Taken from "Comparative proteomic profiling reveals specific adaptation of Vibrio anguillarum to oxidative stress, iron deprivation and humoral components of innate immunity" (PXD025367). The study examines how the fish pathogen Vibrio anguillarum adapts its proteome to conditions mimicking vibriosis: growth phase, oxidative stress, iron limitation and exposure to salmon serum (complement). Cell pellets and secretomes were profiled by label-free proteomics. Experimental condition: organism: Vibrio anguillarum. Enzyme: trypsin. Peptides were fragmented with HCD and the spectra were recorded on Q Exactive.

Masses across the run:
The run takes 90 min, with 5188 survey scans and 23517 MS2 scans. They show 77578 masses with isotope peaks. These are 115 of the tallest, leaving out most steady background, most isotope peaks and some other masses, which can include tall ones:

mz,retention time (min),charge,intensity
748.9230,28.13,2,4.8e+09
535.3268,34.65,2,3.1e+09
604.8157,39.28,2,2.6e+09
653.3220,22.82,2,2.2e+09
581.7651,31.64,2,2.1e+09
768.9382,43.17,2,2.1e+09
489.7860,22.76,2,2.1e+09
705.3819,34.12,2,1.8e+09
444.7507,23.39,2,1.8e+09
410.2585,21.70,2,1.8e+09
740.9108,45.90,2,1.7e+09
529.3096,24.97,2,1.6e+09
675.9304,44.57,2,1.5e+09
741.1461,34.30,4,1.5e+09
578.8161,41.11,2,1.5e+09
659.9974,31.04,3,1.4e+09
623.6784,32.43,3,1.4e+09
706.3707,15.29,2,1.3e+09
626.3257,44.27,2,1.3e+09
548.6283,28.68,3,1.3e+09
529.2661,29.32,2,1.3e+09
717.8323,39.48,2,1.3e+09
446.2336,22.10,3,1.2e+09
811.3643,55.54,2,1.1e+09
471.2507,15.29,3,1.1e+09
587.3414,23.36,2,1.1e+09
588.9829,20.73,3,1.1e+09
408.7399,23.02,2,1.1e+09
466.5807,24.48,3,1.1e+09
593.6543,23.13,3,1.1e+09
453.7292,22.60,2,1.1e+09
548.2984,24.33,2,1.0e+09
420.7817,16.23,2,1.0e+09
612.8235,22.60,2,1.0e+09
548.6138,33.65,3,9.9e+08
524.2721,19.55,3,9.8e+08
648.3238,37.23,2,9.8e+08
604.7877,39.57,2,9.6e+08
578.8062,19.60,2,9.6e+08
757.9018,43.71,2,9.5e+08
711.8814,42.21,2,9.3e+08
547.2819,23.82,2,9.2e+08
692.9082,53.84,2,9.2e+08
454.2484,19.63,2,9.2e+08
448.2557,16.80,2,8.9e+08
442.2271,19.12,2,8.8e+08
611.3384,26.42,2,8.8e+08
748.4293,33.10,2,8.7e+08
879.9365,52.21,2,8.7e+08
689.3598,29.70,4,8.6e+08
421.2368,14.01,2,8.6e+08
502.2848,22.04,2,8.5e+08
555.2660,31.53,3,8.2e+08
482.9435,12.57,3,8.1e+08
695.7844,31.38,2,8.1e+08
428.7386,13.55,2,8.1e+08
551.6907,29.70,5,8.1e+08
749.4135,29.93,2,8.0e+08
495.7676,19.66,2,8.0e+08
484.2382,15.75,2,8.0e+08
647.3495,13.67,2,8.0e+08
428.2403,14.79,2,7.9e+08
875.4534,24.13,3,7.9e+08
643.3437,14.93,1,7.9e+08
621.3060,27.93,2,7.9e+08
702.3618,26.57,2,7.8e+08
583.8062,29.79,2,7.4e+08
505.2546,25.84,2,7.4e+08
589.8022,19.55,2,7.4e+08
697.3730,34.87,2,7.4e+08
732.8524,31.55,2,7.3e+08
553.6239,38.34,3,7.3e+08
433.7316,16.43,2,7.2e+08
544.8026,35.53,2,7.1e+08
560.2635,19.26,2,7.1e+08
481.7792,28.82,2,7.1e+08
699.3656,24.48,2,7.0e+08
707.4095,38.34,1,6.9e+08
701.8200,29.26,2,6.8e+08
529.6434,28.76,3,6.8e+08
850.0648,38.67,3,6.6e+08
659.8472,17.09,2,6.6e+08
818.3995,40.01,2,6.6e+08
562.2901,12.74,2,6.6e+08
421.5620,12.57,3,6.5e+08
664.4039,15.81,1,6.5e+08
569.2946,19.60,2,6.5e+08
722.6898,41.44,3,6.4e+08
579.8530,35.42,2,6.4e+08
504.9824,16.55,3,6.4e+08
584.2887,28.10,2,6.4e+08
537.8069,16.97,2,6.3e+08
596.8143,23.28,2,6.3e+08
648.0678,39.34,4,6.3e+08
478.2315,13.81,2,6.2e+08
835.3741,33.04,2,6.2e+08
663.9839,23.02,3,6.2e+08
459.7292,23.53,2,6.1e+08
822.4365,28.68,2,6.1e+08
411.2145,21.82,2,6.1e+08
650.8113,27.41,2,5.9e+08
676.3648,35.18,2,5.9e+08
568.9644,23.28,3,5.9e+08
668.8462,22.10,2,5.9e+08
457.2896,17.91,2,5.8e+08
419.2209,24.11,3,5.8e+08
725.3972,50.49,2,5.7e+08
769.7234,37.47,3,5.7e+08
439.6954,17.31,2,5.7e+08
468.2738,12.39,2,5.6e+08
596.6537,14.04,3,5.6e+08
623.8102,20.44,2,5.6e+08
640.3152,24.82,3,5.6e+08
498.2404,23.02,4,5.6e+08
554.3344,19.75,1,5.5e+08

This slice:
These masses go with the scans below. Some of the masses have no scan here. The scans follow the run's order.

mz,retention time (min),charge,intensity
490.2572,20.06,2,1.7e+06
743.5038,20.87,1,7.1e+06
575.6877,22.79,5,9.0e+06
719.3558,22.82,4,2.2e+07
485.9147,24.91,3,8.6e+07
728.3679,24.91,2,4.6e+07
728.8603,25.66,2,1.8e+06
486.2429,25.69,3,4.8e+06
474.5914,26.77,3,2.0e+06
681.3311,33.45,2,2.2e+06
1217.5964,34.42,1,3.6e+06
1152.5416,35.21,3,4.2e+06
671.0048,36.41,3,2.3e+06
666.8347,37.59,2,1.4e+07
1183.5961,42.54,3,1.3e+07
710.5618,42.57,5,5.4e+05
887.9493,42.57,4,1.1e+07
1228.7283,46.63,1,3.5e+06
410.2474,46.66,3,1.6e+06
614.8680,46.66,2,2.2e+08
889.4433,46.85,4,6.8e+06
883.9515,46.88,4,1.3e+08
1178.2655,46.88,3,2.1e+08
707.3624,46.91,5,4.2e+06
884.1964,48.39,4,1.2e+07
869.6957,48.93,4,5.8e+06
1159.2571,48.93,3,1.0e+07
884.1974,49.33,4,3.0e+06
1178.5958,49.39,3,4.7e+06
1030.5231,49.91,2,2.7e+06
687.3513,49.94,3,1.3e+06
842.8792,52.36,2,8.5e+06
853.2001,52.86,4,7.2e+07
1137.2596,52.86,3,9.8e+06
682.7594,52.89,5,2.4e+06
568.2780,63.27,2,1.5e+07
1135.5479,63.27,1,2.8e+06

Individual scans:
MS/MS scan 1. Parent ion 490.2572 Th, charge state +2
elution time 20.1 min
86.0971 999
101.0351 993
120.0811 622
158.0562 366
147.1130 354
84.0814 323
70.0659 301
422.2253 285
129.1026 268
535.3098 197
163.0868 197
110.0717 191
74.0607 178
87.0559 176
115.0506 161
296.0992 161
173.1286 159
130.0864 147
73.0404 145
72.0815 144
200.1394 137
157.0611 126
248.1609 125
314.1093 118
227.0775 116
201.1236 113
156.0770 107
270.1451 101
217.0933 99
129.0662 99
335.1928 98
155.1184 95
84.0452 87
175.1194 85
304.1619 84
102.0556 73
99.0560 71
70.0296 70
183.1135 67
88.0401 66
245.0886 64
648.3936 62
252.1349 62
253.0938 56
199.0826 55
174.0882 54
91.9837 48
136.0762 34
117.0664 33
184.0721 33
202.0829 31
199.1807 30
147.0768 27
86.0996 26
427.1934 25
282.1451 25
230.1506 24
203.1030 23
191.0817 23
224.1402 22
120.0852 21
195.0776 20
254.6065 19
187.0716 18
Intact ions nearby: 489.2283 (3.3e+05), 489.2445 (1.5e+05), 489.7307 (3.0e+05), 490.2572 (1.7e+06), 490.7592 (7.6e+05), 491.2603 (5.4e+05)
Labelled peaks:
147.11,y1
248.16,y2
335.19,y3
422.23,y4
535.31,y5
648.39,y6
101.04,b1
158.06,b2
245.09,b3
129.10,y1-H2O
130.09,y1-NH3
230.15,y2-H2O
227.08,b3-H2O
314.11,b4-H2O
427.19,b5-H2O
73.04,a1
217.09,a3
173.13,internal SL-CO
183.11,internal SL-H2O
201.12,internal SL
74.06,T immonium
84.08,K-NH3 immonium
86.10,L/I immonium
Sequence: [Carbamyl]-GGSSLLSSTK
Assignment confidence: 0.85
Could also be: none

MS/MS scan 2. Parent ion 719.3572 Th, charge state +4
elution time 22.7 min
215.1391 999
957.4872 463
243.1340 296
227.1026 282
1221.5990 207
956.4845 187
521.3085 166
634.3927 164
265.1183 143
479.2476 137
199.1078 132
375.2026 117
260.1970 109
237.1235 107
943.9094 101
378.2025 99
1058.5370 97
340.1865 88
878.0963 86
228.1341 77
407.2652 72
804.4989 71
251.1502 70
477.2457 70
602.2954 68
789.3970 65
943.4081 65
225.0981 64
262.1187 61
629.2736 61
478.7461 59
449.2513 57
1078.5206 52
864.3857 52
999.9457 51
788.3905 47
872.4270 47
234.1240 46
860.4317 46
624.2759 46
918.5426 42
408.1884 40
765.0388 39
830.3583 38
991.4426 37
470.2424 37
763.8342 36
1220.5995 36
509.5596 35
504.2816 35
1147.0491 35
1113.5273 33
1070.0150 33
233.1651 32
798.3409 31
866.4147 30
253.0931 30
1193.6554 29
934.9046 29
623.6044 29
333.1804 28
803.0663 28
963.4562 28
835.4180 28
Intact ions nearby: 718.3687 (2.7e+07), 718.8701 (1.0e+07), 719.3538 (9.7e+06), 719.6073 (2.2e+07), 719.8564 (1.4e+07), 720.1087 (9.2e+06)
Labelled peaks:
260.20,y2
407.27,y3
521.31,y4
634.39,y5
804.50,y7
918.54,y8
1193.66,y11
835.42,y15^2+
1078.52,y20^2+
1147.05,y21^2+
765.04,y21^3+
878.10,y24^3+
243.13,b2
340.19,b3
504.28,y4-NH3
1070.02,y20-NH3^2+
215.14,a2
375.20,internal INF
477.25,internal PELH
Sequence: IEPELHGSNEVHSHDSSTNGLINFIK
Assignment confidence: 0.90
Could also be: none
Apparently also in the isolation window: TIYTPASTVYYR (2+, m/z 717.87): b3 378.20, b4 479.25, y6 788.39, y8 956.48, y10 1220.60

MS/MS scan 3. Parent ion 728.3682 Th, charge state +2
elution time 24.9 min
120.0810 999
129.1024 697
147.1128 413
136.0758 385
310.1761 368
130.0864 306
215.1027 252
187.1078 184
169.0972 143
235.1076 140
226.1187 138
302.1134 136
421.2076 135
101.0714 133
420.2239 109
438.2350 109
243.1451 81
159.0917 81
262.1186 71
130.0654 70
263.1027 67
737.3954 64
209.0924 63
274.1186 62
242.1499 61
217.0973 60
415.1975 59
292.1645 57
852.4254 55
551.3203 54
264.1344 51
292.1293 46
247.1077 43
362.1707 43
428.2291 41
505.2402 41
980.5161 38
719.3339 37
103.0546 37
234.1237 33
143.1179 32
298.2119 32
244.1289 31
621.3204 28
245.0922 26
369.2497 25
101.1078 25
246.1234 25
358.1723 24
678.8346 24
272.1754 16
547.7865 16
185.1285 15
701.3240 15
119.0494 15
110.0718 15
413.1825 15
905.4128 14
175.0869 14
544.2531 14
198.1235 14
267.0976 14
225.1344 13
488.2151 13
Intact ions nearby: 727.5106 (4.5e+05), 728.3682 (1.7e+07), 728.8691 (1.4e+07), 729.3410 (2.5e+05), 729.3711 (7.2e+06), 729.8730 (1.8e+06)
Labelled peaks:
147.11,y1
310.18,y2
438.24,y3
551.32,y4
737.40,y5
852.43,y6
980.52,y7
547.79,y8^2+
621.32,y9^2+
678.83,y10^2+
215.10,b2
362.17,b3
719.33,b6
905.41,b7
129.10,y1-H2O
130.09,y1-NH3
292.16,y2-H2O
420.22,y3-H2O
421.21,y3-NH3
701.32,b6-H2O
187.11,a2
234.12,internal FN-CO
235.11,internal DF-CO
242.15,internal IQ
243.15,internal NK
244.13,internal KD
262.12,internal FN
263.10,internal DF
264.13,internal QY-CO
274.12,internal DW-CO
292.13,internal QY
302.11,internal DW
358.17,internal NKD
415.20,internal DWI
428.23,internal WIQ
505.24,internal DFNK
544.25,internal NKDW
101.07,Q immonium
101.11,K immonium
120.08,F immonium
136.08,Y immonium
159.09,W immonium
Sequence: VDFNKDWIQYK
Assignment confidence: 0.99
Could also be: none

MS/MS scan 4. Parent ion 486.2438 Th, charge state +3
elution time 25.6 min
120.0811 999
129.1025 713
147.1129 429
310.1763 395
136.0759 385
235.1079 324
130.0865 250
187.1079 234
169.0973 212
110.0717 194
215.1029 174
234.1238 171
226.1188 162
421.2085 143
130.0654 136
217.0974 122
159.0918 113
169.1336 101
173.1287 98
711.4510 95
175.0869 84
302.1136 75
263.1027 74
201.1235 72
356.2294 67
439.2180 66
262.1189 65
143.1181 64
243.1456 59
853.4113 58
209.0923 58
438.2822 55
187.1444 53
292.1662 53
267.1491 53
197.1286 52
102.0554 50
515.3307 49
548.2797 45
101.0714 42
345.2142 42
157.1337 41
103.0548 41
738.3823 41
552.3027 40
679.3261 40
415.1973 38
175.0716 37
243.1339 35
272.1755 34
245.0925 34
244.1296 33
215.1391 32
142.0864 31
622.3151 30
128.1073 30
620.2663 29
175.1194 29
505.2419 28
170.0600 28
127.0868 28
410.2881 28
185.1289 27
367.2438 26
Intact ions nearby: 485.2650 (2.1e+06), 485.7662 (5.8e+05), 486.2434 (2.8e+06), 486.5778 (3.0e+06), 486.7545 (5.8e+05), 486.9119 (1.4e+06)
Against scan 3, this peptide measures about 0.99 Da heavier. Shared peaks include that scan's b2, y1 and y2. Shifted by that mass, divided by the ion's charge: that scan's y3 to 439.22, y4 to 552.30, y5 to 738.38, y6 to 853.41, y8^2+ to 548.28.
Labelled peaks:
147.11,y1
310.18,y2
439.22,y3
552.30,y4
738.38,y5
853.41,y6
548.28,y8^2+
679.33,y10^2+
215.10,b2
129.10,y1-H2O
130.09,y1-NH3
292.17,y2-H2O
421.21,y3-H2O
187.11,a2
215.14,internal IQ[Deamidated]-CO
234.12,internal FN-CO
235.11,internal DF-CO
243.13,internal IQ[Deamidated]
243.15,internal NK
244.13,internal KD
262.12,internal FN
263.10,internal DF
302.11,internal DW
415.20,internal DWI
505.24,internal DFNK
120.08,F immonium
136.08,Y immonium
159.09,W immonium
Sequence: VDFNKDWIQ[Deamidated]YK
Assignment confidence: 0.99
Could also be: none

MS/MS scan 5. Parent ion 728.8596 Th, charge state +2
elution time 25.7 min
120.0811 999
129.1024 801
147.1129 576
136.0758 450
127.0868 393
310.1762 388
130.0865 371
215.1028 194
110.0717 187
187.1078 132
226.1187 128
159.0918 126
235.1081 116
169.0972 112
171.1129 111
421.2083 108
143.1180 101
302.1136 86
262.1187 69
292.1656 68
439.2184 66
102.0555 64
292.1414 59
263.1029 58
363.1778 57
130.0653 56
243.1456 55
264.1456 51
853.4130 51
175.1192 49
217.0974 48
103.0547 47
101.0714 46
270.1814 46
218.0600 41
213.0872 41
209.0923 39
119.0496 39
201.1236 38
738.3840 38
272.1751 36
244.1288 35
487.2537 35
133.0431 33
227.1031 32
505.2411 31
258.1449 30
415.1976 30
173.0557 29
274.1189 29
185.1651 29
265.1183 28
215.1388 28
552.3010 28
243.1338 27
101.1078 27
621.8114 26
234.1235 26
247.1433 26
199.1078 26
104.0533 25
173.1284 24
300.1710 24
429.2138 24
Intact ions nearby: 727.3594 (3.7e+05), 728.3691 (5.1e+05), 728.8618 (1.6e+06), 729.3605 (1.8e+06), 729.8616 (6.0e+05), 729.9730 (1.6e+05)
The same neutral mass as scan 4, at another charge and at about the same time. Shared peaks include scan 4's b2, y1, y2, y3, y4, y5 and y6.
Labelled peaks:
147.11,y1
310.18,y2
439.22,y3
552.30,y4
738.38,y5
853.41,y6
621.81,y9^2+
215.10,b2
129.10,y1-H2O
130.09,y1-NH3
292.17,y2-H2O
421.21,y3-H2O
187.11,a2
215.14,internal IQ[Deamidated]-CO
234.12,internal FN-CO
235.11,internal DF-CO
243.13,internal IQ[Deamidated]
243.15,internal NK
244.13,internal KD
262.12,internal FN
263.10,internal DF
272.18,internal WI-CO
274.12,internal DW-CO
300.17,internal WI
302.11,internal DW
415.20,internal DWI
429.21,internal WIQ[Deamidated]
505.24,internal DFNK
101.11,K immonium
120.08,F immonium
136.08,Y immonium
159.09,W immonium
Sequence: VDFNKDWIQ[Deamidated]YK
Assignment confidence: 0.99
Could also be: none

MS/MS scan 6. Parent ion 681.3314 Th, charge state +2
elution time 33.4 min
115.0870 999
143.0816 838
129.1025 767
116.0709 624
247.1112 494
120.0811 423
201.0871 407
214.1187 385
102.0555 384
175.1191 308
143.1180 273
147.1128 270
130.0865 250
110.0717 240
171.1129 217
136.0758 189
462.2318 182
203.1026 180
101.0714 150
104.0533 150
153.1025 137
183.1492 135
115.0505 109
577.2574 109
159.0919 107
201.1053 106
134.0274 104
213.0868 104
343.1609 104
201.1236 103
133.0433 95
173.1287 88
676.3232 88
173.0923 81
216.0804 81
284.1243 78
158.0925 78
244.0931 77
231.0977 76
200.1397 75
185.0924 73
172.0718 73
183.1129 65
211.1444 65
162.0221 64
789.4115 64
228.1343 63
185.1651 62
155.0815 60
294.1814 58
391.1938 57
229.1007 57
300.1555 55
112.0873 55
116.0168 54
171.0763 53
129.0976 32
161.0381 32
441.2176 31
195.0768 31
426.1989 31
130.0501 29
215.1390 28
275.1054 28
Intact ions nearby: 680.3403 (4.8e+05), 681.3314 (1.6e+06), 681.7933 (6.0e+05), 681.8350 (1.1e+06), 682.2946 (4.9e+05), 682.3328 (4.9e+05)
Labelled peaks:
175.12,y1
391.19,y3
462.23,y4
577.26,y5
676.32,y6
789.41,y7
143.08,b1
214.12,b2
343.16,b3
158.09,y1-NH3
426.20,b4-H2O
115.09,a1
102.06,E immonium
112.09,R-NH3 immonium
Sequence: [Carbamyl]-VAETELVDASER
Assignment confidence: 0.85
Could also be: none

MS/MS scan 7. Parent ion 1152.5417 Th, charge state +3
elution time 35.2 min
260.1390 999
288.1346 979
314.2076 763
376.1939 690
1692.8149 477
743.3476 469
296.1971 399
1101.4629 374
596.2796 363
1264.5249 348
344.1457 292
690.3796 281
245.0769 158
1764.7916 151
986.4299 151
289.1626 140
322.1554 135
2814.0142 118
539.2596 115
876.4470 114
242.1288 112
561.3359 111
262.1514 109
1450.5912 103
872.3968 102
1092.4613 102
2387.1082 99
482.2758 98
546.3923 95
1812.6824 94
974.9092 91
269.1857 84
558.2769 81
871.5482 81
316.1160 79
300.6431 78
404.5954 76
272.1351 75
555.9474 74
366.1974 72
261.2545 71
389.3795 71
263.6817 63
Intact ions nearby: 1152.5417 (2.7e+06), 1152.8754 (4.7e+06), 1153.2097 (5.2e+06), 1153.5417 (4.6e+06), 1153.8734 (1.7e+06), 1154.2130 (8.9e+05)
Labelled peaks: -
Sequence: not identified

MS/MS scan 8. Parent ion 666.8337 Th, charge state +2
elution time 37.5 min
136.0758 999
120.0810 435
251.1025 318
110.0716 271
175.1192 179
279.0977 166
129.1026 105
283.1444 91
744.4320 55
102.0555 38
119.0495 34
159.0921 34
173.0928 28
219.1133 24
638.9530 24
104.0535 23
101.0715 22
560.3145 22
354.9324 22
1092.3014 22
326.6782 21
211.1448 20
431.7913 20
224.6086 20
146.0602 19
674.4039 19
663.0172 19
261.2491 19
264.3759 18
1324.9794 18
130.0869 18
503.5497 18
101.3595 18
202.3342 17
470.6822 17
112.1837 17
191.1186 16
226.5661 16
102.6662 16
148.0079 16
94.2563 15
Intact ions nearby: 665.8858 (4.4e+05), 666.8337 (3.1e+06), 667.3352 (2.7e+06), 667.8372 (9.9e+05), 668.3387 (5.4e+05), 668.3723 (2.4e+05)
Labelled peaks: -
Sequence: none found

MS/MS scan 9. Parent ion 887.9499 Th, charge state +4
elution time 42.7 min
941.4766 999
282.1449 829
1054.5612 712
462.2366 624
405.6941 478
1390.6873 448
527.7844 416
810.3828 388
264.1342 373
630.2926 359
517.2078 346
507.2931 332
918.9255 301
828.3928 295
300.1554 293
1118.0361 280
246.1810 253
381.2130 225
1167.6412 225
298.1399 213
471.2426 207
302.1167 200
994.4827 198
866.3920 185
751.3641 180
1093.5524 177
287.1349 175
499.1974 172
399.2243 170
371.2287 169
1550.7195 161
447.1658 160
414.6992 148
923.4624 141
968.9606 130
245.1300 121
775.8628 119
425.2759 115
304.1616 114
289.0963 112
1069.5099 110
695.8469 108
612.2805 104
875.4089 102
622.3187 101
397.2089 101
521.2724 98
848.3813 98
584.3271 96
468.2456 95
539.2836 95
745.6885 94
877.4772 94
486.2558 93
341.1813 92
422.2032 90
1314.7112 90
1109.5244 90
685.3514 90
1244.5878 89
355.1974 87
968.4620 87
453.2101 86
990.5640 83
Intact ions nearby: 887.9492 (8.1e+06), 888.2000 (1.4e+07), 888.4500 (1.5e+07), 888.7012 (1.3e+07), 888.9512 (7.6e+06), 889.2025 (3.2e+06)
Labelled peaks:
246.18,y2
507.29,y4
622.32,y5
751.36,y6
866.39,y7
994.48,y8
1093.55,y9
1390.69,y12
695.85,y12^2+
1550.72,y13
775.86,y13^2+
875.41,y15^2+
918.93,y16^2+
968.46,y17^2+
1069.51,y19^2+
1118.04,y20^2+
745.69,y20^3+
630.29,b6
828.39,b8
941.48,b9
1054.56,b10
1167.64,b11
1314.71,b12
848.38,y7-H2O
1109.52,y20-NH3^2+
612.28,b6-H2O
810.38,b8-H2O
877.48,b9-CH4SO
923.46,b9-H2O
990.56,b10-CH4SO
245.13,internal FP
282.14,internal PTT-H2O
287.13,internal SAQ
289.10,internal QC[Carbamidomethyl]
298.14,internal PAE
300.16,internal PTT
302.12,internal PGM[Oxidation]
397.21,internal PAEV
399.22,internal PTTV
425.28,internal PTIL
447.17,internal SAQC[Carbamidomethyl]
486.26,internal PTTVS
517.21,internal PGM[Oxidation]SQ
968.96,y17^2+ isotope
Sequence: IPGM[Oxidation]SQPTILLFPTTVSAQC[Carbamidomethyl]PAEVKDEDNFVK
Assignment confidence: 0.95
Could also be: none

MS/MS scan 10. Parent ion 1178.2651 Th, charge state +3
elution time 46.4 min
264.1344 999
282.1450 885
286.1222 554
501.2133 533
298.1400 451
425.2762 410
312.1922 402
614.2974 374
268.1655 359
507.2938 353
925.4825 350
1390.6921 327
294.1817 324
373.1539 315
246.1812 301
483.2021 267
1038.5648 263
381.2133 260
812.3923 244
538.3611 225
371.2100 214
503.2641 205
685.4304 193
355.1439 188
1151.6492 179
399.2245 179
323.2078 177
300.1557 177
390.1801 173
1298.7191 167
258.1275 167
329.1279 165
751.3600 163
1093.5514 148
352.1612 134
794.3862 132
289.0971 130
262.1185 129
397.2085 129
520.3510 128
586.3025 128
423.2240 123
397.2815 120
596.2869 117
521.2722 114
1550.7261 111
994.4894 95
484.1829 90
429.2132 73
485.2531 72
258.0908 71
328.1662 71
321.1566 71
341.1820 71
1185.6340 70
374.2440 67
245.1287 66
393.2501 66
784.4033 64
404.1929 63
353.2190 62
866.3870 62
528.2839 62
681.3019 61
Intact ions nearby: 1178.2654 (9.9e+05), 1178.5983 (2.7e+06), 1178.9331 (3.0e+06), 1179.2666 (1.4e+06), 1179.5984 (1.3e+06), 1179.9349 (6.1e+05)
Against scan 9, the neutral mass is about 16.00 Da lighter. Recurring here: scan 9's y2, y4, y6, y7, y8, y9, y12 and y13. Moved by the same mass: scan 9's b6 to 614.30, b8 to 812.39, b9 to 925.48, b10 to 1038.56, b11 to 1151.65.
Labelled peaks:
246.18,y2
393.25,y3
507.29,y4
751.36,y6
866.39,y7
994.49,y8
1093.55,y9
1390.69,y12
1550.73,y13
268.17,b3
614.30,b6
812.39,b8
925.48,b9
1038.56,b10
1151.65,b11
1298.72,b12
596.29,b6-H2O
794.39,b8-H2O
586.30,a6
784.40,a8
282.15,internal PTT-H2O
286.12,internal PGM
294.18,internal PTI-H2O
298.14,internal PAE
300.16,internal PTT
312.19,internal PTI
329.13,internal C[Carbamidomethyl]PA
373.15,internal PGMS
374.24,internal LLF
397.21,internal PAEV
399.22,internal PTTV
425.28,internal PTIL
501.21,internal PGMSQ
538.36,internal PTILL
685.43,internal PTILLF
Sequence: IPGMSQPTILLFPTTVSAQC[Carbamidomethyl]PAEVKDEDNFVK
Assignment confidence: 0.99
Could also be: none

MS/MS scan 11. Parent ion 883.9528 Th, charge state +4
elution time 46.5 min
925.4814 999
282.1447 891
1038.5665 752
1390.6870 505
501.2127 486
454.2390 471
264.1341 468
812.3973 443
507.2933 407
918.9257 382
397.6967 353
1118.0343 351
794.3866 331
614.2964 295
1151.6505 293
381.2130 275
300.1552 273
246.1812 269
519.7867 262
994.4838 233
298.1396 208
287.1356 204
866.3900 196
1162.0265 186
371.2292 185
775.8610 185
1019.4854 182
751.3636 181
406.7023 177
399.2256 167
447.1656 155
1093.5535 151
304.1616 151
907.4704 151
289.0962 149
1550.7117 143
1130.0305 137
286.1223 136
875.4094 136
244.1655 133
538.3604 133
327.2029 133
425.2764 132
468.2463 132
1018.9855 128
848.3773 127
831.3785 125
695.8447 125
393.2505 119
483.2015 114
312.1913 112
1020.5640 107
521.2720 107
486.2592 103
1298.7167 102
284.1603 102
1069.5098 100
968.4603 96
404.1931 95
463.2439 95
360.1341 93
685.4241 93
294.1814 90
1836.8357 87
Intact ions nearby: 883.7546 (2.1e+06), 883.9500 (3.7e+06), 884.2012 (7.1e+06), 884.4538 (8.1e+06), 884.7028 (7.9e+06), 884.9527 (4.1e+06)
The same neutral mass as scan 10, in a different charge state and at about the same time. Shared peaks include that scan's y3, y4, y6, y7, y8, y9, y12 and y13.
Labelled peaks:
246.18,y2
393.25,y3
507.29,y4
751.36,y6
866.39,y7
994.48,y8
1093.55,y9
1390.69,y12
695.84,y12^2+
1550.71,y13
775.86,y13^2+
875.41,y15^2+
1836.84,y16
918.93,y16^2+
968.46,y17^2+
1018.99,y18^2+
1069.51,y19^2+
1118.03,y20^2+
614.30,b6
812.40,b8
925.48,b9
1038.57,b10
1151.65,b11
1298.72,b12
848.38,y7-H2O
831.38,y14-NH3^2+
794.39,b8-H2O
907.47,b9-H2O
1020.56,b10-H2O
282.14,internal PTT-H2O
286.12,internal PGM
287.14,internal SAQ
289.10,internal QC[Carbamidomethyl]
294.18,internal PTI-H2O
298.14,internal PAE
300.16,internal PTT
312.19,internal PTI
360.13,internal AQC[Carbamidomethyl]
399.23,internal PTTV
425.28,internal PTIL
447.17,internal SAQC[Carbamidomethyl]
486.26,internal PTTVS
501.21,internal PGMSQ
538.36,internal PTILL
685.42,internal PTILLF
1019.49,y18^2+ isotope
Sequence: IPGMSQPTILLFPTTVSAQC[Carbamidomethyl]PAEVKDEDNFVK
Assignment confidence: 0.99
Could also be: none

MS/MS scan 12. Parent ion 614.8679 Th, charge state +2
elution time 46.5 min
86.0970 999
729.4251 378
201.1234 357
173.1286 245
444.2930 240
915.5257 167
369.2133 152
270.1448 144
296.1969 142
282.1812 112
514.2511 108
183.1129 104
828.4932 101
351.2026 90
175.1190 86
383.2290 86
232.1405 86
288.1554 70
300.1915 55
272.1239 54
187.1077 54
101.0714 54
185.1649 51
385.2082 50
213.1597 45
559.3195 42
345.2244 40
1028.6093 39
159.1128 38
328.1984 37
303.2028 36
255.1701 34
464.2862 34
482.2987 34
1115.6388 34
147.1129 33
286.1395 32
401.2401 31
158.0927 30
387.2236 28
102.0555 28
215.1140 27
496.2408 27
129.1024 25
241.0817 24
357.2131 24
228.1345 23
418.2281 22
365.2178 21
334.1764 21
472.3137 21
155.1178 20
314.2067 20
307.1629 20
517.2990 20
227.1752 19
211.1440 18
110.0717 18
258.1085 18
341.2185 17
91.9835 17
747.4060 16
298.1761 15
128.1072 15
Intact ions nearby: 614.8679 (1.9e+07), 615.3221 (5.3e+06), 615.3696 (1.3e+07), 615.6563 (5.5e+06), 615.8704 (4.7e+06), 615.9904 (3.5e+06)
Labelled peaks:
175.12,y1
232.14,y2
345.22,y3
444.29,y4
559.32,y5
729.43,y7
365.22,y7^2+
828.49,y8
915.53,y9
1028.61,y10
1115.64,y11
201.12,b2
314.21,b3
401.24,b4
158.09,y1-NH3
215.11,y2-NH3
328.20,y3-NH3
183.11,b2-H2O
296.20,b3-H2O
383.23,b4-H2O
482.30,b5-H2O
173.13,a2
159.11,internal SV-CO
185.16,internal VL-CO
187.11,internal SV
213.16,internal VL
270.14,internal SLS-H2O
272.12,internal GDV
282.18,internal LSV-H2O
286.14,internal LGD
288.16,internal SLS
300.19,internal LSV
357.21,internal SVLG
385.21,internal VLGD
387.22,internal SLSV
86.10,L/I immonium
Sequence: ISLSVLGDVLGR
Assignment confidence: 0.99
Could also be: none

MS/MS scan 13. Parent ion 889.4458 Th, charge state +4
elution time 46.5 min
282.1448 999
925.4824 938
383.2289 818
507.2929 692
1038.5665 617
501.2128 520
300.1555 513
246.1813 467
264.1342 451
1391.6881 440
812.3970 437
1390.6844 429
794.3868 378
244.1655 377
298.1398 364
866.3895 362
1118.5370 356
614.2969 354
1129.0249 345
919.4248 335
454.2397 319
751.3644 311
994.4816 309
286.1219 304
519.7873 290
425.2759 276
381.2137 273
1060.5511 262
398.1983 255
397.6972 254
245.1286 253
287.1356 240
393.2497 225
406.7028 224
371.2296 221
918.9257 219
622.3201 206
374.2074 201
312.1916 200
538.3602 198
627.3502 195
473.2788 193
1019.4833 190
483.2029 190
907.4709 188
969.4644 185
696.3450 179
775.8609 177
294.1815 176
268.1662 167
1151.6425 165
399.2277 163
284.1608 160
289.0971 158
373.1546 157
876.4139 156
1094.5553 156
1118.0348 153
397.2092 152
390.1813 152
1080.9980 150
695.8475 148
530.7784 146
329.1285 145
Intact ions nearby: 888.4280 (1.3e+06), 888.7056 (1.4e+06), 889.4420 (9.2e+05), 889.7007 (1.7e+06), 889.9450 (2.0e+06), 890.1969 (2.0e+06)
Labelled peaks: -
Sequence: unassigned

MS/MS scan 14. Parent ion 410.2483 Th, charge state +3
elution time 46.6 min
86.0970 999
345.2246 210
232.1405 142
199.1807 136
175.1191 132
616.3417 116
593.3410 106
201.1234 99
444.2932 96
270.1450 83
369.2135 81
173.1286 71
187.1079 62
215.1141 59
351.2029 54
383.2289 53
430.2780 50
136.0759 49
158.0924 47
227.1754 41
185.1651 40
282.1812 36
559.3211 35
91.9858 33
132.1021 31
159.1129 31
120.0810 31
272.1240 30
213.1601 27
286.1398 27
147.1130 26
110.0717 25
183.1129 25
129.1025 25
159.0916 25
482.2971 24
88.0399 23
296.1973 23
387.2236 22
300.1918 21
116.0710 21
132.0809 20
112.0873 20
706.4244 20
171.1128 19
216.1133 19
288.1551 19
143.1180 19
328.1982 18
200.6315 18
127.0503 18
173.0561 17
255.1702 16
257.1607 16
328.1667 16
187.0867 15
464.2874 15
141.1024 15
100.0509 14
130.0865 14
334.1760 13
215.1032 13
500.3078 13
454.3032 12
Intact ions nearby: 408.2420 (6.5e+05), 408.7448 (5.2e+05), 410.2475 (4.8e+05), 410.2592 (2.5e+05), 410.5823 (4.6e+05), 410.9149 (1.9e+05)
The same neutral mass as scan 12, at another charge and at about the same time. Recurring here: scan 12's b2, y1, y2, y3, y4 and y5.
Labelled peaks:
175.12,y1
232.14,y2
345.22,y3
444.29,y4
559.32,y5
616.34,y6
201.12,b2
500.31,b5
158.09,y1-NH3
215.11,y2-NH3
328.20,y3-NH3
183.11,b2-H2O
296.20,b3-H2O
383.23,b4-H2O
482.30,b5-H2O
173.13,a2
143.12,internal LG-CO
159.11,internal SV-CO
171.11,internal LG
173.06,internal GD
185.17,internal VL-CO
187.11,internal SV
213.16,internal VL
215.10,internal DV
270.15,internal SLS-H2O
272.12,internal GDV
282.18,internal LSV-H2O
286.14,internal LGD
288.16,internal SLS
300.19,internal LSV
387.22,internal SLSV
86.10,L/I immonium
88.04,D immonium
112.09,R-NH3 immonium
Sequence: ISLSVLGDVLGR
Assignment confidence: 0.99
Could also be: none

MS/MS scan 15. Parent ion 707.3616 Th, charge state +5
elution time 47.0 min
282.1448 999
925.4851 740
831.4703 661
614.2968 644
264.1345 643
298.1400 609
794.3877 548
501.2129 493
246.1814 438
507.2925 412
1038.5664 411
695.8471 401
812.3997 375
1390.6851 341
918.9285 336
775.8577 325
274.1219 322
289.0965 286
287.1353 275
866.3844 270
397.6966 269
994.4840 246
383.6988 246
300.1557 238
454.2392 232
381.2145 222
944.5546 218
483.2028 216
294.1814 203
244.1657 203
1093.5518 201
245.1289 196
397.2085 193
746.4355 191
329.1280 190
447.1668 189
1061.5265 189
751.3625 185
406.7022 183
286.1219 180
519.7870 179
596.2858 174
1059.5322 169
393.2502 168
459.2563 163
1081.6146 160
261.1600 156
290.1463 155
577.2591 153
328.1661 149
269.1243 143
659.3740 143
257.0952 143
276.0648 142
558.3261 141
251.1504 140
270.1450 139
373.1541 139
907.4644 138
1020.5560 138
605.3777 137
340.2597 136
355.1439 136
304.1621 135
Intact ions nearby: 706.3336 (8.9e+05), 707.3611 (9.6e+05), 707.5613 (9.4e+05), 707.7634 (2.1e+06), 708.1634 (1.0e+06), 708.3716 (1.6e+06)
Same neutral mass as scan 10, at another charge. Recurring here: that scan's y2, y3, y4, y6, y7, y8, y9 and y12.
Labelled peaks:
246.18,y2
393.25,y3
507.29,y4
751.36,y6
866.38,y7
994.48,y8
1093.55,y9
1390.69,y12
695.85,y12^2+
775.86,y13^2+
918.93,y16^2+
614.30,b6
812.40,b8
925.49,b9
1038.57,b10
596.29,b6-H2O
794.39,b8-H2O
907.46,b9-H2O
1020.56,b10-H2O
269.12,internal SAQ-H2O
282.14,internal PTT-H2O
286.12,internal PGM
287.14,internal SAQ
298.14,internal PAE
300.16,internal PTT
329.13,internal C[Carbamidomethyl]PA
340.26,internal ILL
373.15,internal PGMS
397.21,internal PAEV
447.17,internal SAQC[Carbamidomethyl]
501.21,internal PGMSQ
Sequence: IPGMSQPTILLFPTTVSAQC[Carbamidomethyl]PAEVKDEDNFVK
Assignment confidence: 0.90
Could also be: none

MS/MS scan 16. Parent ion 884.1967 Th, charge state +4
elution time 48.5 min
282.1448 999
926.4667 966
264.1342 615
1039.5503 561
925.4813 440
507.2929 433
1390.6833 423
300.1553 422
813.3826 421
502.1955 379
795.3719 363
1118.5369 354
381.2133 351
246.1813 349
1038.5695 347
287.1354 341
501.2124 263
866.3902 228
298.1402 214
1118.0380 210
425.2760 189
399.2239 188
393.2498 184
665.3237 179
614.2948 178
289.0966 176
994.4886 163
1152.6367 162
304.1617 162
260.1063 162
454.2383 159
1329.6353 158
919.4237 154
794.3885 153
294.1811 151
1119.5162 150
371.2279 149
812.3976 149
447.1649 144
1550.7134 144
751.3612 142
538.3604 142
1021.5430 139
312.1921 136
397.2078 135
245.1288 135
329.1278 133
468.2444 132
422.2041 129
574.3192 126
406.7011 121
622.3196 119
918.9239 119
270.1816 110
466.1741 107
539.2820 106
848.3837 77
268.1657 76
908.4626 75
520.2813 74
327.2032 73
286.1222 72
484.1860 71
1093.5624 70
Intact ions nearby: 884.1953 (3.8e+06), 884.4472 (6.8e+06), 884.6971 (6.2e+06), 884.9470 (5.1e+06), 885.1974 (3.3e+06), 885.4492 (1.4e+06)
Labelled peaks:
246.18,y2
393.25,y3
507.29,y4
622.32,y5
751.36,y6
866.39,y7
994.49,y8
1093.56,y9
1390.68,y12
1550.71,y13
918.92,y16^2+
1118.04,y20^2+
268.17,b3
813.38,b8
926.47,b9
1039.55,b10
1152.64,b11
848.38,y7-H2O
795.37,b8-H2O
908.46,b9-H2O
1021.54,b10-H2O
282.14,internal PTT-H2O
286.12,internal PGM
287.14,internal SAQ
294.18,internal PTI-H2O
298.14,internal PAE
300.16,internal PTT
312.19,internal PTI
329.13,internal C[Carbamidomethyl]PA
397.21,internal PAEV
399.22,internal PTTV
425.28,internal PTIL
447.16,internal SAQC[Carbamidomethyl]
502.20,internal PGMSQ[Deamidated]
538.36,internal PTILL
919.42,y16^2+ isotope
1118.54,y20^2+ isotope
Sequence: IPGMSQ[Deamidated]PTILLFPTTVSAQC[Carbamidomethyl]PAEVKDEDNFVK
Assignment confidence: 0.20
Could also be: IPGMSQPTILLFPTTVSAQC[Carbamidomethyl]PAEVKDEDNFVK selected as M+1 (confidence 0.10); IPGMSQPTILLFPTTVSAQ[Deamidated]C[Carbamidomethyl]PAEVKDEDNFVK (confidence 0.05)

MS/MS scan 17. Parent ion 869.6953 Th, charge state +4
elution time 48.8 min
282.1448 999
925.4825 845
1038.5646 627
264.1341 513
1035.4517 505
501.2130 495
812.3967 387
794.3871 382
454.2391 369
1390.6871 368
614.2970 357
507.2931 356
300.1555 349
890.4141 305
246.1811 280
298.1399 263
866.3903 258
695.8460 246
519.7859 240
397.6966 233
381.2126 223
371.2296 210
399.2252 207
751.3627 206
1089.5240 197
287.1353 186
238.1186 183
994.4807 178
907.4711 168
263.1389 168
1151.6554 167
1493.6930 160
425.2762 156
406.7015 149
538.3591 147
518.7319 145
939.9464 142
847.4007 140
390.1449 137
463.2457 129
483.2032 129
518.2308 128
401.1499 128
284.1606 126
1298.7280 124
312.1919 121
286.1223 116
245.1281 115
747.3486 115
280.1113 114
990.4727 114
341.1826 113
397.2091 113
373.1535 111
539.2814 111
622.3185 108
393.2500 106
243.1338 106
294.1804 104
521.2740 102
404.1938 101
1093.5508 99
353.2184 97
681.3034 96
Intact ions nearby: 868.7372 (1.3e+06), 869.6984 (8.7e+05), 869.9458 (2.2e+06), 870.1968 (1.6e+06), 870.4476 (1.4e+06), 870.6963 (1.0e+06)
Compared with scan 15, the neutral mass is about 57.02 Da lighter. Shared peaks include that scan's y3, y4, y6, y7, y8, y9, y12 and y12^2+. Moved by the same mass, divided by the ion's charge: scan 15's y13^2+ to 747.35, y16^2+ to 890.41.
Labelled peaks:
246.18,y2
393.25,y3
507.29,y4
622.32,y5
751.36,y6
866.39,y7
994.48,y8
1093.55,y9
1390.69,y12
695.85,y12^2+
1493.69,y13
747.35,y13^2+
890.41,y16^2+
939.95,y17^2+
990.47,y18^2+
1089.52,y20^2+
614.30,b6
812.40,b8
925.48,b9
1038.56,b10
1151.66,b11
1298.73,b12
794.39,b8-H2O
907.47,b9-H2O
245.13,internal FP
282.14,internal PTT-H2O
286.12,internal PGM
287.14,internal SAQ
294.18,internal PTI-H2O
298.14,internal PAE
300.16,internal PTT
312.19,internal PTI
373.15,internal PGMS
390.14,internal SAQC
397.21,internal PAEV
399.23,internal PTTV
401.15,internal CPAE
425.28,internal PTIL
501.21,internal PGMSQ
538.36,internal PTILL
Sequence: IPGMSQPTILLFPTTVSAQCPAEVKDEDNFVK
Assignment confidence: 0.98
Could also be: none

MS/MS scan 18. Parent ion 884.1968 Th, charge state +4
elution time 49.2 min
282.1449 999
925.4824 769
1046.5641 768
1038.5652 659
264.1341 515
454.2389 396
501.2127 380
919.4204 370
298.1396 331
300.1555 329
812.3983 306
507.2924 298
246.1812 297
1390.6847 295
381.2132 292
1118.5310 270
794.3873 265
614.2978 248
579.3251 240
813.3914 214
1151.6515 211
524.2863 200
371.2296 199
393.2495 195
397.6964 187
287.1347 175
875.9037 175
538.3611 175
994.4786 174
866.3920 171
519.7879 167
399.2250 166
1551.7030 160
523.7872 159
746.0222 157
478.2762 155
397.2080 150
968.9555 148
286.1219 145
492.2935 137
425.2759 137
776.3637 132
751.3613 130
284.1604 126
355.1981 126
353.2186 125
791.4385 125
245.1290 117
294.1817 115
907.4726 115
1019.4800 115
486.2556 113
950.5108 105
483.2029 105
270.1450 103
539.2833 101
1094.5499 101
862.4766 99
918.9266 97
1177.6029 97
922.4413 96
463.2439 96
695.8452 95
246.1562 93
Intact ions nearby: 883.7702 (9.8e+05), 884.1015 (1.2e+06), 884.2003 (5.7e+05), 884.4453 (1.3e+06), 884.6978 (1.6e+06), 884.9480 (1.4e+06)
Relative to scan 11, this peptide measures about 0.98 Da heavier. Recurring here: that scan's y2, y3, y4, y6, y7, y8, y12 and y12^2+. Moved by the same mass, divided by the ion's charge: scan 11's y15^2+ to 875.90, y16^2+ to 919.42, y17^2+ to 968.96, y18^2+ to 1019.48, y20^2+ to 1118.53.
Labelled peaks:
246.18,y2
393.25,y3
507.29,y4
751.36,y6
866.39,y7
994.48,y8
1390.68,y12
695.85,y12^2+
875.90,y15^2+
919.42,y16^2+
968.96,y17^2+
1019.48,y18^2+
1118.53,y20^2+
746.02,y20^3+
614.30,b6
812.40,b8
925.48,b9
1038.57,b10
1151.65,b11
794.39,b8-H2O
907.47,b9-H2O
282.14,internal PTT-H2O
286.12,internal PGM
298.14,internal PAE
300.16,internal PTT
397.21,internal PAEV
399.23,internal PTTV
425.28,internal PTIL
486.26,internal PTTVS
501.21,internal PGMSQ
538.36,internal PTILL
Sequence: IPGMSQPTILLFPTTVSAQ[Deamidated]C[Carbamidomethyl]PAEVKDEDNFVK
Assignment confidence: 0.95
Could also be: none

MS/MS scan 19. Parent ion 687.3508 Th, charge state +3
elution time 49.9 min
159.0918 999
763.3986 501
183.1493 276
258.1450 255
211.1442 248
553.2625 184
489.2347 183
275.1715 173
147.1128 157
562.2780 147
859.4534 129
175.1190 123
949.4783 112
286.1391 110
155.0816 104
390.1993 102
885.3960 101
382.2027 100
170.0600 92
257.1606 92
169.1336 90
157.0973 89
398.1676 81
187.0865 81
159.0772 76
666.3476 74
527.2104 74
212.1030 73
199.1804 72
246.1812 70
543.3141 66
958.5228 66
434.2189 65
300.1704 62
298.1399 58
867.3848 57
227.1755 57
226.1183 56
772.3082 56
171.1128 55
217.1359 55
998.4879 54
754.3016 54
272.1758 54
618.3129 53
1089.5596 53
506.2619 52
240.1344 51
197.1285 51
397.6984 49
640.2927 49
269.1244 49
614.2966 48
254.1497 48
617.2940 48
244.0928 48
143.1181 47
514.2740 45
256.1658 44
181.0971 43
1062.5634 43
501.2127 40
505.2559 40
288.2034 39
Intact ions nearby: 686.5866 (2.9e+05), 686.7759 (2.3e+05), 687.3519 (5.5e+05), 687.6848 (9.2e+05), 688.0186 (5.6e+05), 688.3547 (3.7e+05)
Labelled peaks:
147.11,y1
275.17,y2
390.20,y3
553.26,y4
666.35,y5
763.40,y6
382.20,y6^2+
949.48,y7
1062.56,y8
159.08,b2
772.31,b8
885.40,b9
998.49,b10
257.16,y2-H2O
258.15,y2-NH3
754.30,b8-H2O
867.38,b9-H2O
183.15,internal PL-CO
199.18,internal LI-CO
211.14,internal PL
212.10,internal PN
227.18,internal LI
244.09,internal DQ
269.12,internal PNG
272.18,internal LW-CO
300.17,internal LW
398.17,internal PNGE
489.23,internal PLYD
527.21,internal PNGEE
617.29,internal PLYDQ
640.29,internal PNGEEL
159.09,W immonium
Sequence: TGSPNGEELILWPLYDQK
Assignment confidence: 0.99
Could also be: none

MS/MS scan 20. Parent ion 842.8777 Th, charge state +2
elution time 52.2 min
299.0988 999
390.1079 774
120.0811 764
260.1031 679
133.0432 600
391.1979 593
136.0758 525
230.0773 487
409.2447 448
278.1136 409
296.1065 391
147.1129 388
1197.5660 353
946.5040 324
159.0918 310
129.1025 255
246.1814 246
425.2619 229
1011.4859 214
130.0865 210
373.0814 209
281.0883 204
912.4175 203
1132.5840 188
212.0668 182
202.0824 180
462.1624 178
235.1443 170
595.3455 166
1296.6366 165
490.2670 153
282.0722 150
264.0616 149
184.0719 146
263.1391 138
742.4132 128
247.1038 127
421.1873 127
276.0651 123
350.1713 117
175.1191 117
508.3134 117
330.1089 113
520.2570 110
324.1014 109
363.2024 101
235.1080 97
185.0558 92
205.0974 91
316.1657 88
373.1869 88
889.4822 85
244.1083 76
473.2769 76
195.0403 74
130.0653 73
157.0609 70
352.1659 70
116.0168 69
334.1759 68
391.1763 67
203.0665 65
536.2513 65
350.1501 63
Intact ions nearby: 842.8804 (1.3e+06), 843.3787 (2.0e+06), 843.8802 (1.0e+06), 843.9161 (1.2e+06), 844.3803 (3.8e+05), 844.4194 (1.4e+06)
Labelled peaks:
147.11,y1
246.18,y2
409.24,y3
508.31,y4
595.35,y5
742.41,y6
889.48,y7
946.50,y8
1132.58,y9
230.08,b2
390.11,b3
129.10,y1-H2O
130.09,y1-NH3
212.07,b2-H2O
373.08,b3-NH3
202.08,a2
205.10,internal GF
235.11,internal FS
235.14,internal VY-CO
244.11,internal WG
263.14,internal VY
276.07,internal DC[Carbamidomethyl]
296.11,internal C[Carbamidomethyl]Y-CO
316.17,internal FSV-H2O
324.10,internal C[Carbamidomethyl]Y
334.18,internal FSV
350.15,internal YW
350.17,internal SVY
352.17,internal GFF
391.18,internal WGF
120.08,F immonium
133.04,C(cam) immonium
136.08,Y immonium
159.09,W immonium
Sequence: NDC[Carbamidomethyl]YWGFFSVYVK
Assignment confidence: 0.99
Could also be: none

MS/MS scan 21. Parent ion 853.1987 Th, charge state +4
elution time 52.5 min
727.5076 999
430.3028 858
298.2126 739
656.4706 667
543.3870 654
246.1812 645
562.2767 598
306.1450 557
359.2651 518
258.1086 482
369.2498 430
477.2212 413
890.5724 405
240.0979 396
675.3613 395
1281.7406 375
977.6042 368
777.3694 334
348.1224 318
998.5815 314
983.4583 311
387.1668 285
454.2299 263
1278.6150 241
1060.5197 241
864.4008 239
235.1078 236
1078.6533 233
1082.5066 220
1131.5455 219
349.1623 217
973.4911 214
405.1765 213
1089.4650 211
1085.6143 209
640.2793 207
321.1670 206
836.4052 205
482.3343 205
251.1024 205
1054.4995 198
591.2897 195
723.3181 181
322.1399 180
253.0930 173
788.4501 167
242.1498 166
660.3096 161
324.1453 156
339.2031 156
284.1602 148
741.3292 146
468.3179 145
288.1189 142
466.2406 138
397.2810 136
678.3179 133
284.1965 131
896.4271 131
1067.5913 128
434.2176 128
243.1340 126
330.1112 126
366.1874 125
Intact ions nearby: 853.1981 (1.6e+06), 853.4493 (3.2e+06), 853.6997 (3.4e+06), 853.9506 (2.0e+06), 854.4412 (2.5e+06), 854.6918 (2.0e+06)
Labelled peaks:
246.18,y2
359.27,y3
430.30,y4
543.39,y5
656.47,y6
727.51,y7
890.57,y8
977.60,y9
1078.65,y10
306.15,b3
896.43,b8
1082.51,b9
284.20,internal ALV
298.21,internal ALL
322.14,internal SYA
339.20,internal PQL
349.16,internal PGGH
369.25,internal ALLA
397.28,internal LALV
454.23,internal PQLD
477.22,internal PGGHQ
591.29,internal PQLDH
777.37,internal PQLDHW
Sequence: FASPQLDHWPVPGGHQYTLEATSYALLALVK
Assignment confidence: 0.90
Could also be: none

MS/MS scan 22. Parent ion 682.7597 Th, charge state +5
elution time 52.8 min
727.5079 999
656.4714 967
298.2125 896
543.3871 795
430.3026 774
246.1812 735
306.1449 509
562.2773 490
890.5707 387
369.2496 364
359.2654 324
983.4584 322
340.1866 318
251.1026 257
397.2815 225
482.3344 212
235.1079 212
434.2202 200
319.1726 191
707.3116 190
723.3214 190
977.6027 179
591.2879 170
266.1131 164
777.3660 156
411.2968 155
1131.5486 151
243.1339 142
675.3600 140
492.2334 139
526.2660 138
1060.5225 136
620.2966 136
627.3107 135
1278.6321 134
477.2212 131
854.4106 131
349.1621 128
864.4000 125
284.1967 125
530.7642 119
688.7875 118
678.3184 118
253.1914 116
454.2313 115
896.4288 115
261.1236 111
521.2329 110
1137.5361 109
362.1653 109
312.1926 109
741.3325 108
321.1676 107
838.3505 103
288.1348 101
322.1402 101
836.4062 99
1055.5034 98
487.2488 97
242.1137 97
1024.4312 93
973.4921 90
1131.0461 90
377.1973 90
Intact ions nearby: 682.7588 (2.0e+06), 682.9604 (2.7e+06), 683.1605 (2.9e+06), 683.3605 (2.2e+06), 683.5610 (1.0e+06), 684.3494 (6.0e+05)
Same neutral mass as scan 21, in a different charge state and at about the same time. Recurring here: scan 21's y2, y3, y4, y5, y6, y7, y8 and y9.
Labelled peaks:
246.18,y2
359.27,y3
430.30,y4
543.39,y5
656.47,y6
727.51,y7
890.57,y8
977.60,y9
306.14,b3
896.43,b8
1278.63,b11
1131.05,b20^2+
288.13,b3-H2O
627.31,b6-NH3
235.11,internal YA
243.13,internal LE
251.10,internal SY
284.20,internal ALV
298.21,internal ALL
322.14,internal SYA
349.16,internal PGGH
369.25,internal ALLA
397.28,internal LALV
411.30,internal LLAL
454.23,internal PQLD
477.22,internal PGGHQ
591.29,internal PQLDH
777.37,internal PQLDHW
1131.55,b20^2+ isotope
Sequence: FASPQLDHWPVPGGHQYTLEATSYALLALVK
Assignment confidence: 0.90
Could also be: none

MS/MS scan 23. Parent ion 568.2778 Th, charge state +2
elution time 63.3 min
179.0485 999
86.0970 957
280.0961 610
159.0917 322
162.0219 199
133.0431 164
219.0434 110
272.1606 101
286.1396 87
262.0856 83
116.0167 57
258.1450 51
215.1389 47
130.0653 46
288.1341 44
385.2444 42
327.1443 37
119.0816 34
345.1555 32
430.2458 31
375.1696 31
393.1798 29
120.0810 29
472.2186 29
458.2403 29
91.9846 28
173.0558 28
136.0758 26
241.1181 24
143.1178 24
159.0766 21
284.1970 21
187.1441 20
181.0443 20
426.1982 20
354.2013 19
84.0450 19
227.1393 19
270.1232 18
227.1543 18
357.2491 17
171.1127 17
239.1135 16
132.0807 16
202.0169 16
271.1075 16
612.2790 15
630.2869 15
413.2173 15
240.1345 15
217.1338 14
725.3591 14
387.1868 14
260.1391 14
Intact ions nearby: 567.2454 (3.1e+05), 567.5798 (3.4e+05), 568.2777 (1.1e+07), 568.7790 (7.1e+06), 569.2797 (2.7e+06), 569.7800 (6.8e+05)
Labelled peaks:
179.05,y1
280.10,y2
393.18,y3
173.06,b2
286.14,b3
472.22,b4
630.29,b6
262.09,y2-H2O
375.17,y3-H2O
612.28,b6-H2O
725.36,b7-H2O
258.15,a3
143.12,internal GI-CO
159.08,internal TG
171.11,internal GI
187.14,internal IT-CO
215.14,internal IT
260.14,internal WT-CO
270.12,internal WT-H2O
272.16,internal TGL
284.20,internal GLI
288.13,internal WT
327.14,internal WTG-H2O
345.16,internal WTG
385.24,internal TGLI
458.24,internal GIWT
86.10,L/I immonium
133.04,C(cam) immonium
159.09,W immonium
Sequence: DGIWTGLITC[Carbamidomethyl]
Assignment confidence: 0.99
Could also be: none

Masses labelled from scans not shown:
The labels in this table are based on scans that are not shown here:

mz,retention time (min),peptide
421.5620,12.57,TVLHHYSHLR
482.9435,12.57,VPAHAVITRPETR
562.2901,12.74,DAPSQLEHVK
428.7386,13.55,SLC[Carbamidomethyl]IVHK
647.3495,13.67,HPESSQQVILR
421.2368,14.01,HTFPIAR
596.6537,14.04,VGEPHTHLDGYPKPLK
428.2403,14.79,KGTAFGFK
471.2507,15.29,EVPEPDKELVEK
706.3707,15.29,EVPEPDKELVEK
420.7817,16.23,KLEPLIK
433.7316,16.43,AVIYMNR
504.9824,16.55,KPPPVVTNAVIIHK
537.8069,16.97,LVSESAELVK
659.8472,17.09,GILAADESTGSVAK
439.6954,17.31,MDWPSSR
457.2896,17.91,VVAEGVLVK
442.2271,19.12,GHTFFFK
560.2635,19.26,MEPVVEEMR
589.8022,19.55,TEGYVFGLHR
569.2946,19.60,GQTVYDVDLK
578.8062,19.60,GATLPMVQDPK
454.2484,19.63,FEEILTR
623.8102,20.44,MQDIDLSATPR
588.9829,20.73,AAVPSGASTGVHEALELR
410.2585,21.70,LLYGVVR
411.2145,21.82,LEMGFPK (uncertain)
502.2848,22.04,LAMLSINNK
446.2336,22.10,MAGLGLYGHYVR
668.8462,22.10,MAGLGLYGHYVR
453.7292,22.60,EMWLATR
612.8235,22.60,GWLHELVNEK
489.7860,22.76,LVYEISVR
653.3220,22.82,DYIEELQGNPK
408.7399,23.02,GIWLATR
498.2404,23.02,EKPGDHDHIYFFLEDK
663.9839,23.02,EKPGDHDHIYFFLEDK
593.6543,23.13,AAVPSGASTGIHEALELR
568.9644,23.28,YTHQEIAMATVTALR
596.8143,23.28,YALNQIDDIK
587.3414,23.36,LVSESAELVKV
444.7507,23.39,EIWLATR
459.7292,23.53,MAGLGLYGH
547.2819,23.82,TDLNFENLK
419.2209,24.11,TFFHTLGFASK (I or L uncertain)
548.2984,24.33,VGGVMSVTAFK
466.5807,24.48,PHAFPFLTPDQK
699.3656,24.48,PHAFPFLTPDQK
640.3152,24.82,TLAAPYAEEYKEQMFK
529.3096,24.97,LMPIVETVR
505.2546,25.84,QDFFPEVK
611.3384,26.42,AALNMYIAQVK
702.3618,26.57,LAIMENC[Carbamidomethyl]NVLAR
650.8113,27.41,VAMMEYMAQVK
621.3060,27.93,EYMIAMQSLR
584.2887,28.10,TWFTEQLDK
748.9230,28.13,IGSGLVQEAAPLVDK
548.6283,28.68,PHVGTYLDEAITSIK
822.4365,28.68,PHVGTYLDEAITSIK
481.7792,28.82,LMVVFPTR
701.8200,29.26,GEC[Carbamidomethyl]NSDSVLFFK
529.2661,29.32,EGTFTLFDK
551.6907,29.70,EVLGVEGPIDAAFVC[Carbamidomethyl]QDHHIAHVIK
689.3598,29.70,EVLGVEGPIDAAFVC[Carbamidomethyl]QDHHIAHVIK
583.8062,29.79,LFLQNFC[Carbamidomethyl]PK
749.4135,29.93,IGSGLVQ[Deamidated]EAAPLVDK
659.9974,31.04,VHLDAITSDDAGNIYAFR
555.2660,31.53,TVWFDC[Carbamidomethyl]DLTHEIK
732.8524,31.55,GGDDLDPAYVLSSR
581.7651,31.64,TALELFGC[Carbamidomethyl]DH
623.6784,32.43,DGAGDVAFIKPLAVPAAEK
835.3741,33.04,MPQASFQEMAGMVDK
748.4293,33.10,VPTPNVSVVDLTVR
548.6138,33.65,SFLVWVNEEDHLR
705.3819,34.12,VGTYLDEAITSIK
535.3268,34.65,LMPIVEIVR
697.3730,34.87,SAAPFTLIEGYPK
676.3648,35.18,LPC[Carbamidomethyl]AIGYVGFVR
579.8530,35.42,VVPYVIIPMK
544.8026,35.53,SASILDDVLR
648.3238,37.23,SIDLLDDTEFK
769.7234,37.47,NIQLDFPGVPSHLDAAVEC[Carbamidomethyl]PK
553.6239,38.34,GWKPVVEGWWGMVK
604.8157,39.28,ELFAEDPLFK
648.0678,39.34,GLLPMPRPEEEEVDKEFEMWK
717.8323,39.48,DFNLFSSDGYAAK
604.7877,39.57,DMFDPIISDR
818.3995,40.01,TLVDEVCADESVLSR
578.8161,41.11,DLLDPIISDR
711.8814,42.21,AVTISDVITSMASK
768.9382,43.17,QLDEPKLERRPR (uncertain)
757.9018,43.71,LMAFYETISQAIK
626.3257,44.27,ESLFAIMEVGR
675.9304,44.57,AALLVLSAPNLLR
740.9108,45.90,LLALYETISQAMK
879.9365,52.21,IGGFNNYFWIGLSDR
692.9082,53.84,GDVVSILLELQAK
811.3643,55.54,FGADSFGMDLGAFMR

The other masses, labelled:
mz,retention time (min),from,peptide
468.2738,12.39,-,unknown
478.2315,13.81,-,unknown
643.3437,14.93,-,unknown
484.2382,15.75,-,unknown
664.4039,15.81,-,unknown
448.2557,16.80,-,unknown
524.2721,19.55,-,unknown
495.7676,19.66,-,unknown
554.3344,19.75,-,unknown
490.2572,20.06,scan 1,[Carbamyl]-GGSSLLSSTK
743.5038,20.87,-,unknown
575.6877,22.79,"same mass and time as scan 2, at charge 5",IEPELHGSNEVHSHDSSTNGLINFIK
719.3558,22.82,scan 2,IEPELHGSNEVHSHDSSTNGLINFIK
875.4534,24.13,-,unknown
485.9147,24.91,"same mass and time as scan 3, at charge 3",VDFNKDWIQYK
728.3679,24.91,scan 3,VDFNKDWIQYK
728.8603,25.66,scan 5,VDFNKDWIQ[Deamidated]YK
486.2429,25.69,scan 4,VDFNKDWIQ[Deamidated]YK
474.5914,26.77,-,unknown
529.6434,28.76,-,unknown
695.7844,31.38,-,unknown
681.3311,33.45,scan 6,[Carbamyl]-VAETELVDASER
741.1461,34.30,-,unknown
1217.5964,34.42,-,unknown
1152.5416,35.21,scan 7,unknown
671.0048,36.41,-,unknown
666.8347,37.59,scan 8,unknown
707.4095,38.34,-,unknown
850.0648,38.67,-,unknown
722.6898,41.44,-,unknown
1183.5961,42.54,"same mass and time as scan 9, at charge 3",IPGM[Oxidation]SQPTILLFPTTVSAQC[Carbamidomethyl]PAEVKDEDNFVK
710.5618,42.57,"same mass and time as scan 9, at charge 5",IPGM[Oxidation]SQPTILLFPTTVSAQC[Carbamidomethyl]PAEVKDEDNFVK
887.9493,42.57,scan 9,IPGM[Oxidation]SQPTILLFPTTVSAQC[Carbamidomethyl]PAEVKDEDNFVK
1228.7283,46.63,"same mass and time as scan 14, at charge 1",ISLSVLGDVLGR
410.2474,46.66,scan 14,ISLSVLGDVLGR
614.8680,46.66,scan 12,ISLSVLGDVLGR
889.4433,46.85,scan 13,unknown
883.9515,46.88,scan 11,IPGMSQPTILLFPTTVSAQC[Carbamidomethyl]PAEVKDEDNFVK
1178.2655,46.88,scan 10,IPGMSQPTILLFPTTVSAQC[Carbamidomethyl]PAEVKDEDNFVK
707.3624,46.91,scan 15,IPGMSQPTILLFPTTVSAQC[Carbamidomethyl]PAEVKDEDNFVK
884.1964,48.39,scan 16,IPGMSQ[Deamidated]PTILLFPTTVSAQC[Carbamidomethyl]PAEVKDEDNFVK (only a guess)
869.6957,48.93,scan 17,IPGMSQPTILLFPTTVSAQCPAEVKDEDNFVK
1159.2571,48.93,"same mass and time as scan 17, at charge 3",IPGMSQPTILLFPTTVSAQCPAEVKDEDNFVK
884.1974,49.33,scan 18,IPGMSQPTILLFPTTVSAQ[Deamidated]C[Carbamidomethyl]PAEVKDEDNFVK
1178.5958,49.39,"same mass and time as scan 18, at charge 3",IPGMSQPTILLFPTTVSAQ[Deamidated]C[Carbamidomethyl]PAEVKDEDNFVK
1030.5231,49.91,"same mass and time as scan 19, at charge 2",TGSPNGEELILWPLYDQK
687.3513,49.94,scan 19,TGSPNGEELILWPLYDQK
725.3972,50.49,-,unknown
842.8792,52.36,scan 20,NDC[Carbamidomethyl]YWGFFSVYVK
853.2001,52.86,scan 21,FASPQLDHWPVPGGHQYTLEATSYALLALVK
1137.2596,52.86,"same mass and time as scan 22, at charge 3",FASPQLDHWPVPGGHQYTLEATSYALLALVK
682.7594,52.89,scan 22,FASPQLDHWPVPGGHQYTLEATSYALLALVK
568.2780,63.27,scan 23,DGIWTGLITC[Carbamidomethyl]
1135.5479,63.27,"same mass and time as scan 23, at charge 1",DGIWTGLITC[Carbamidomethyl]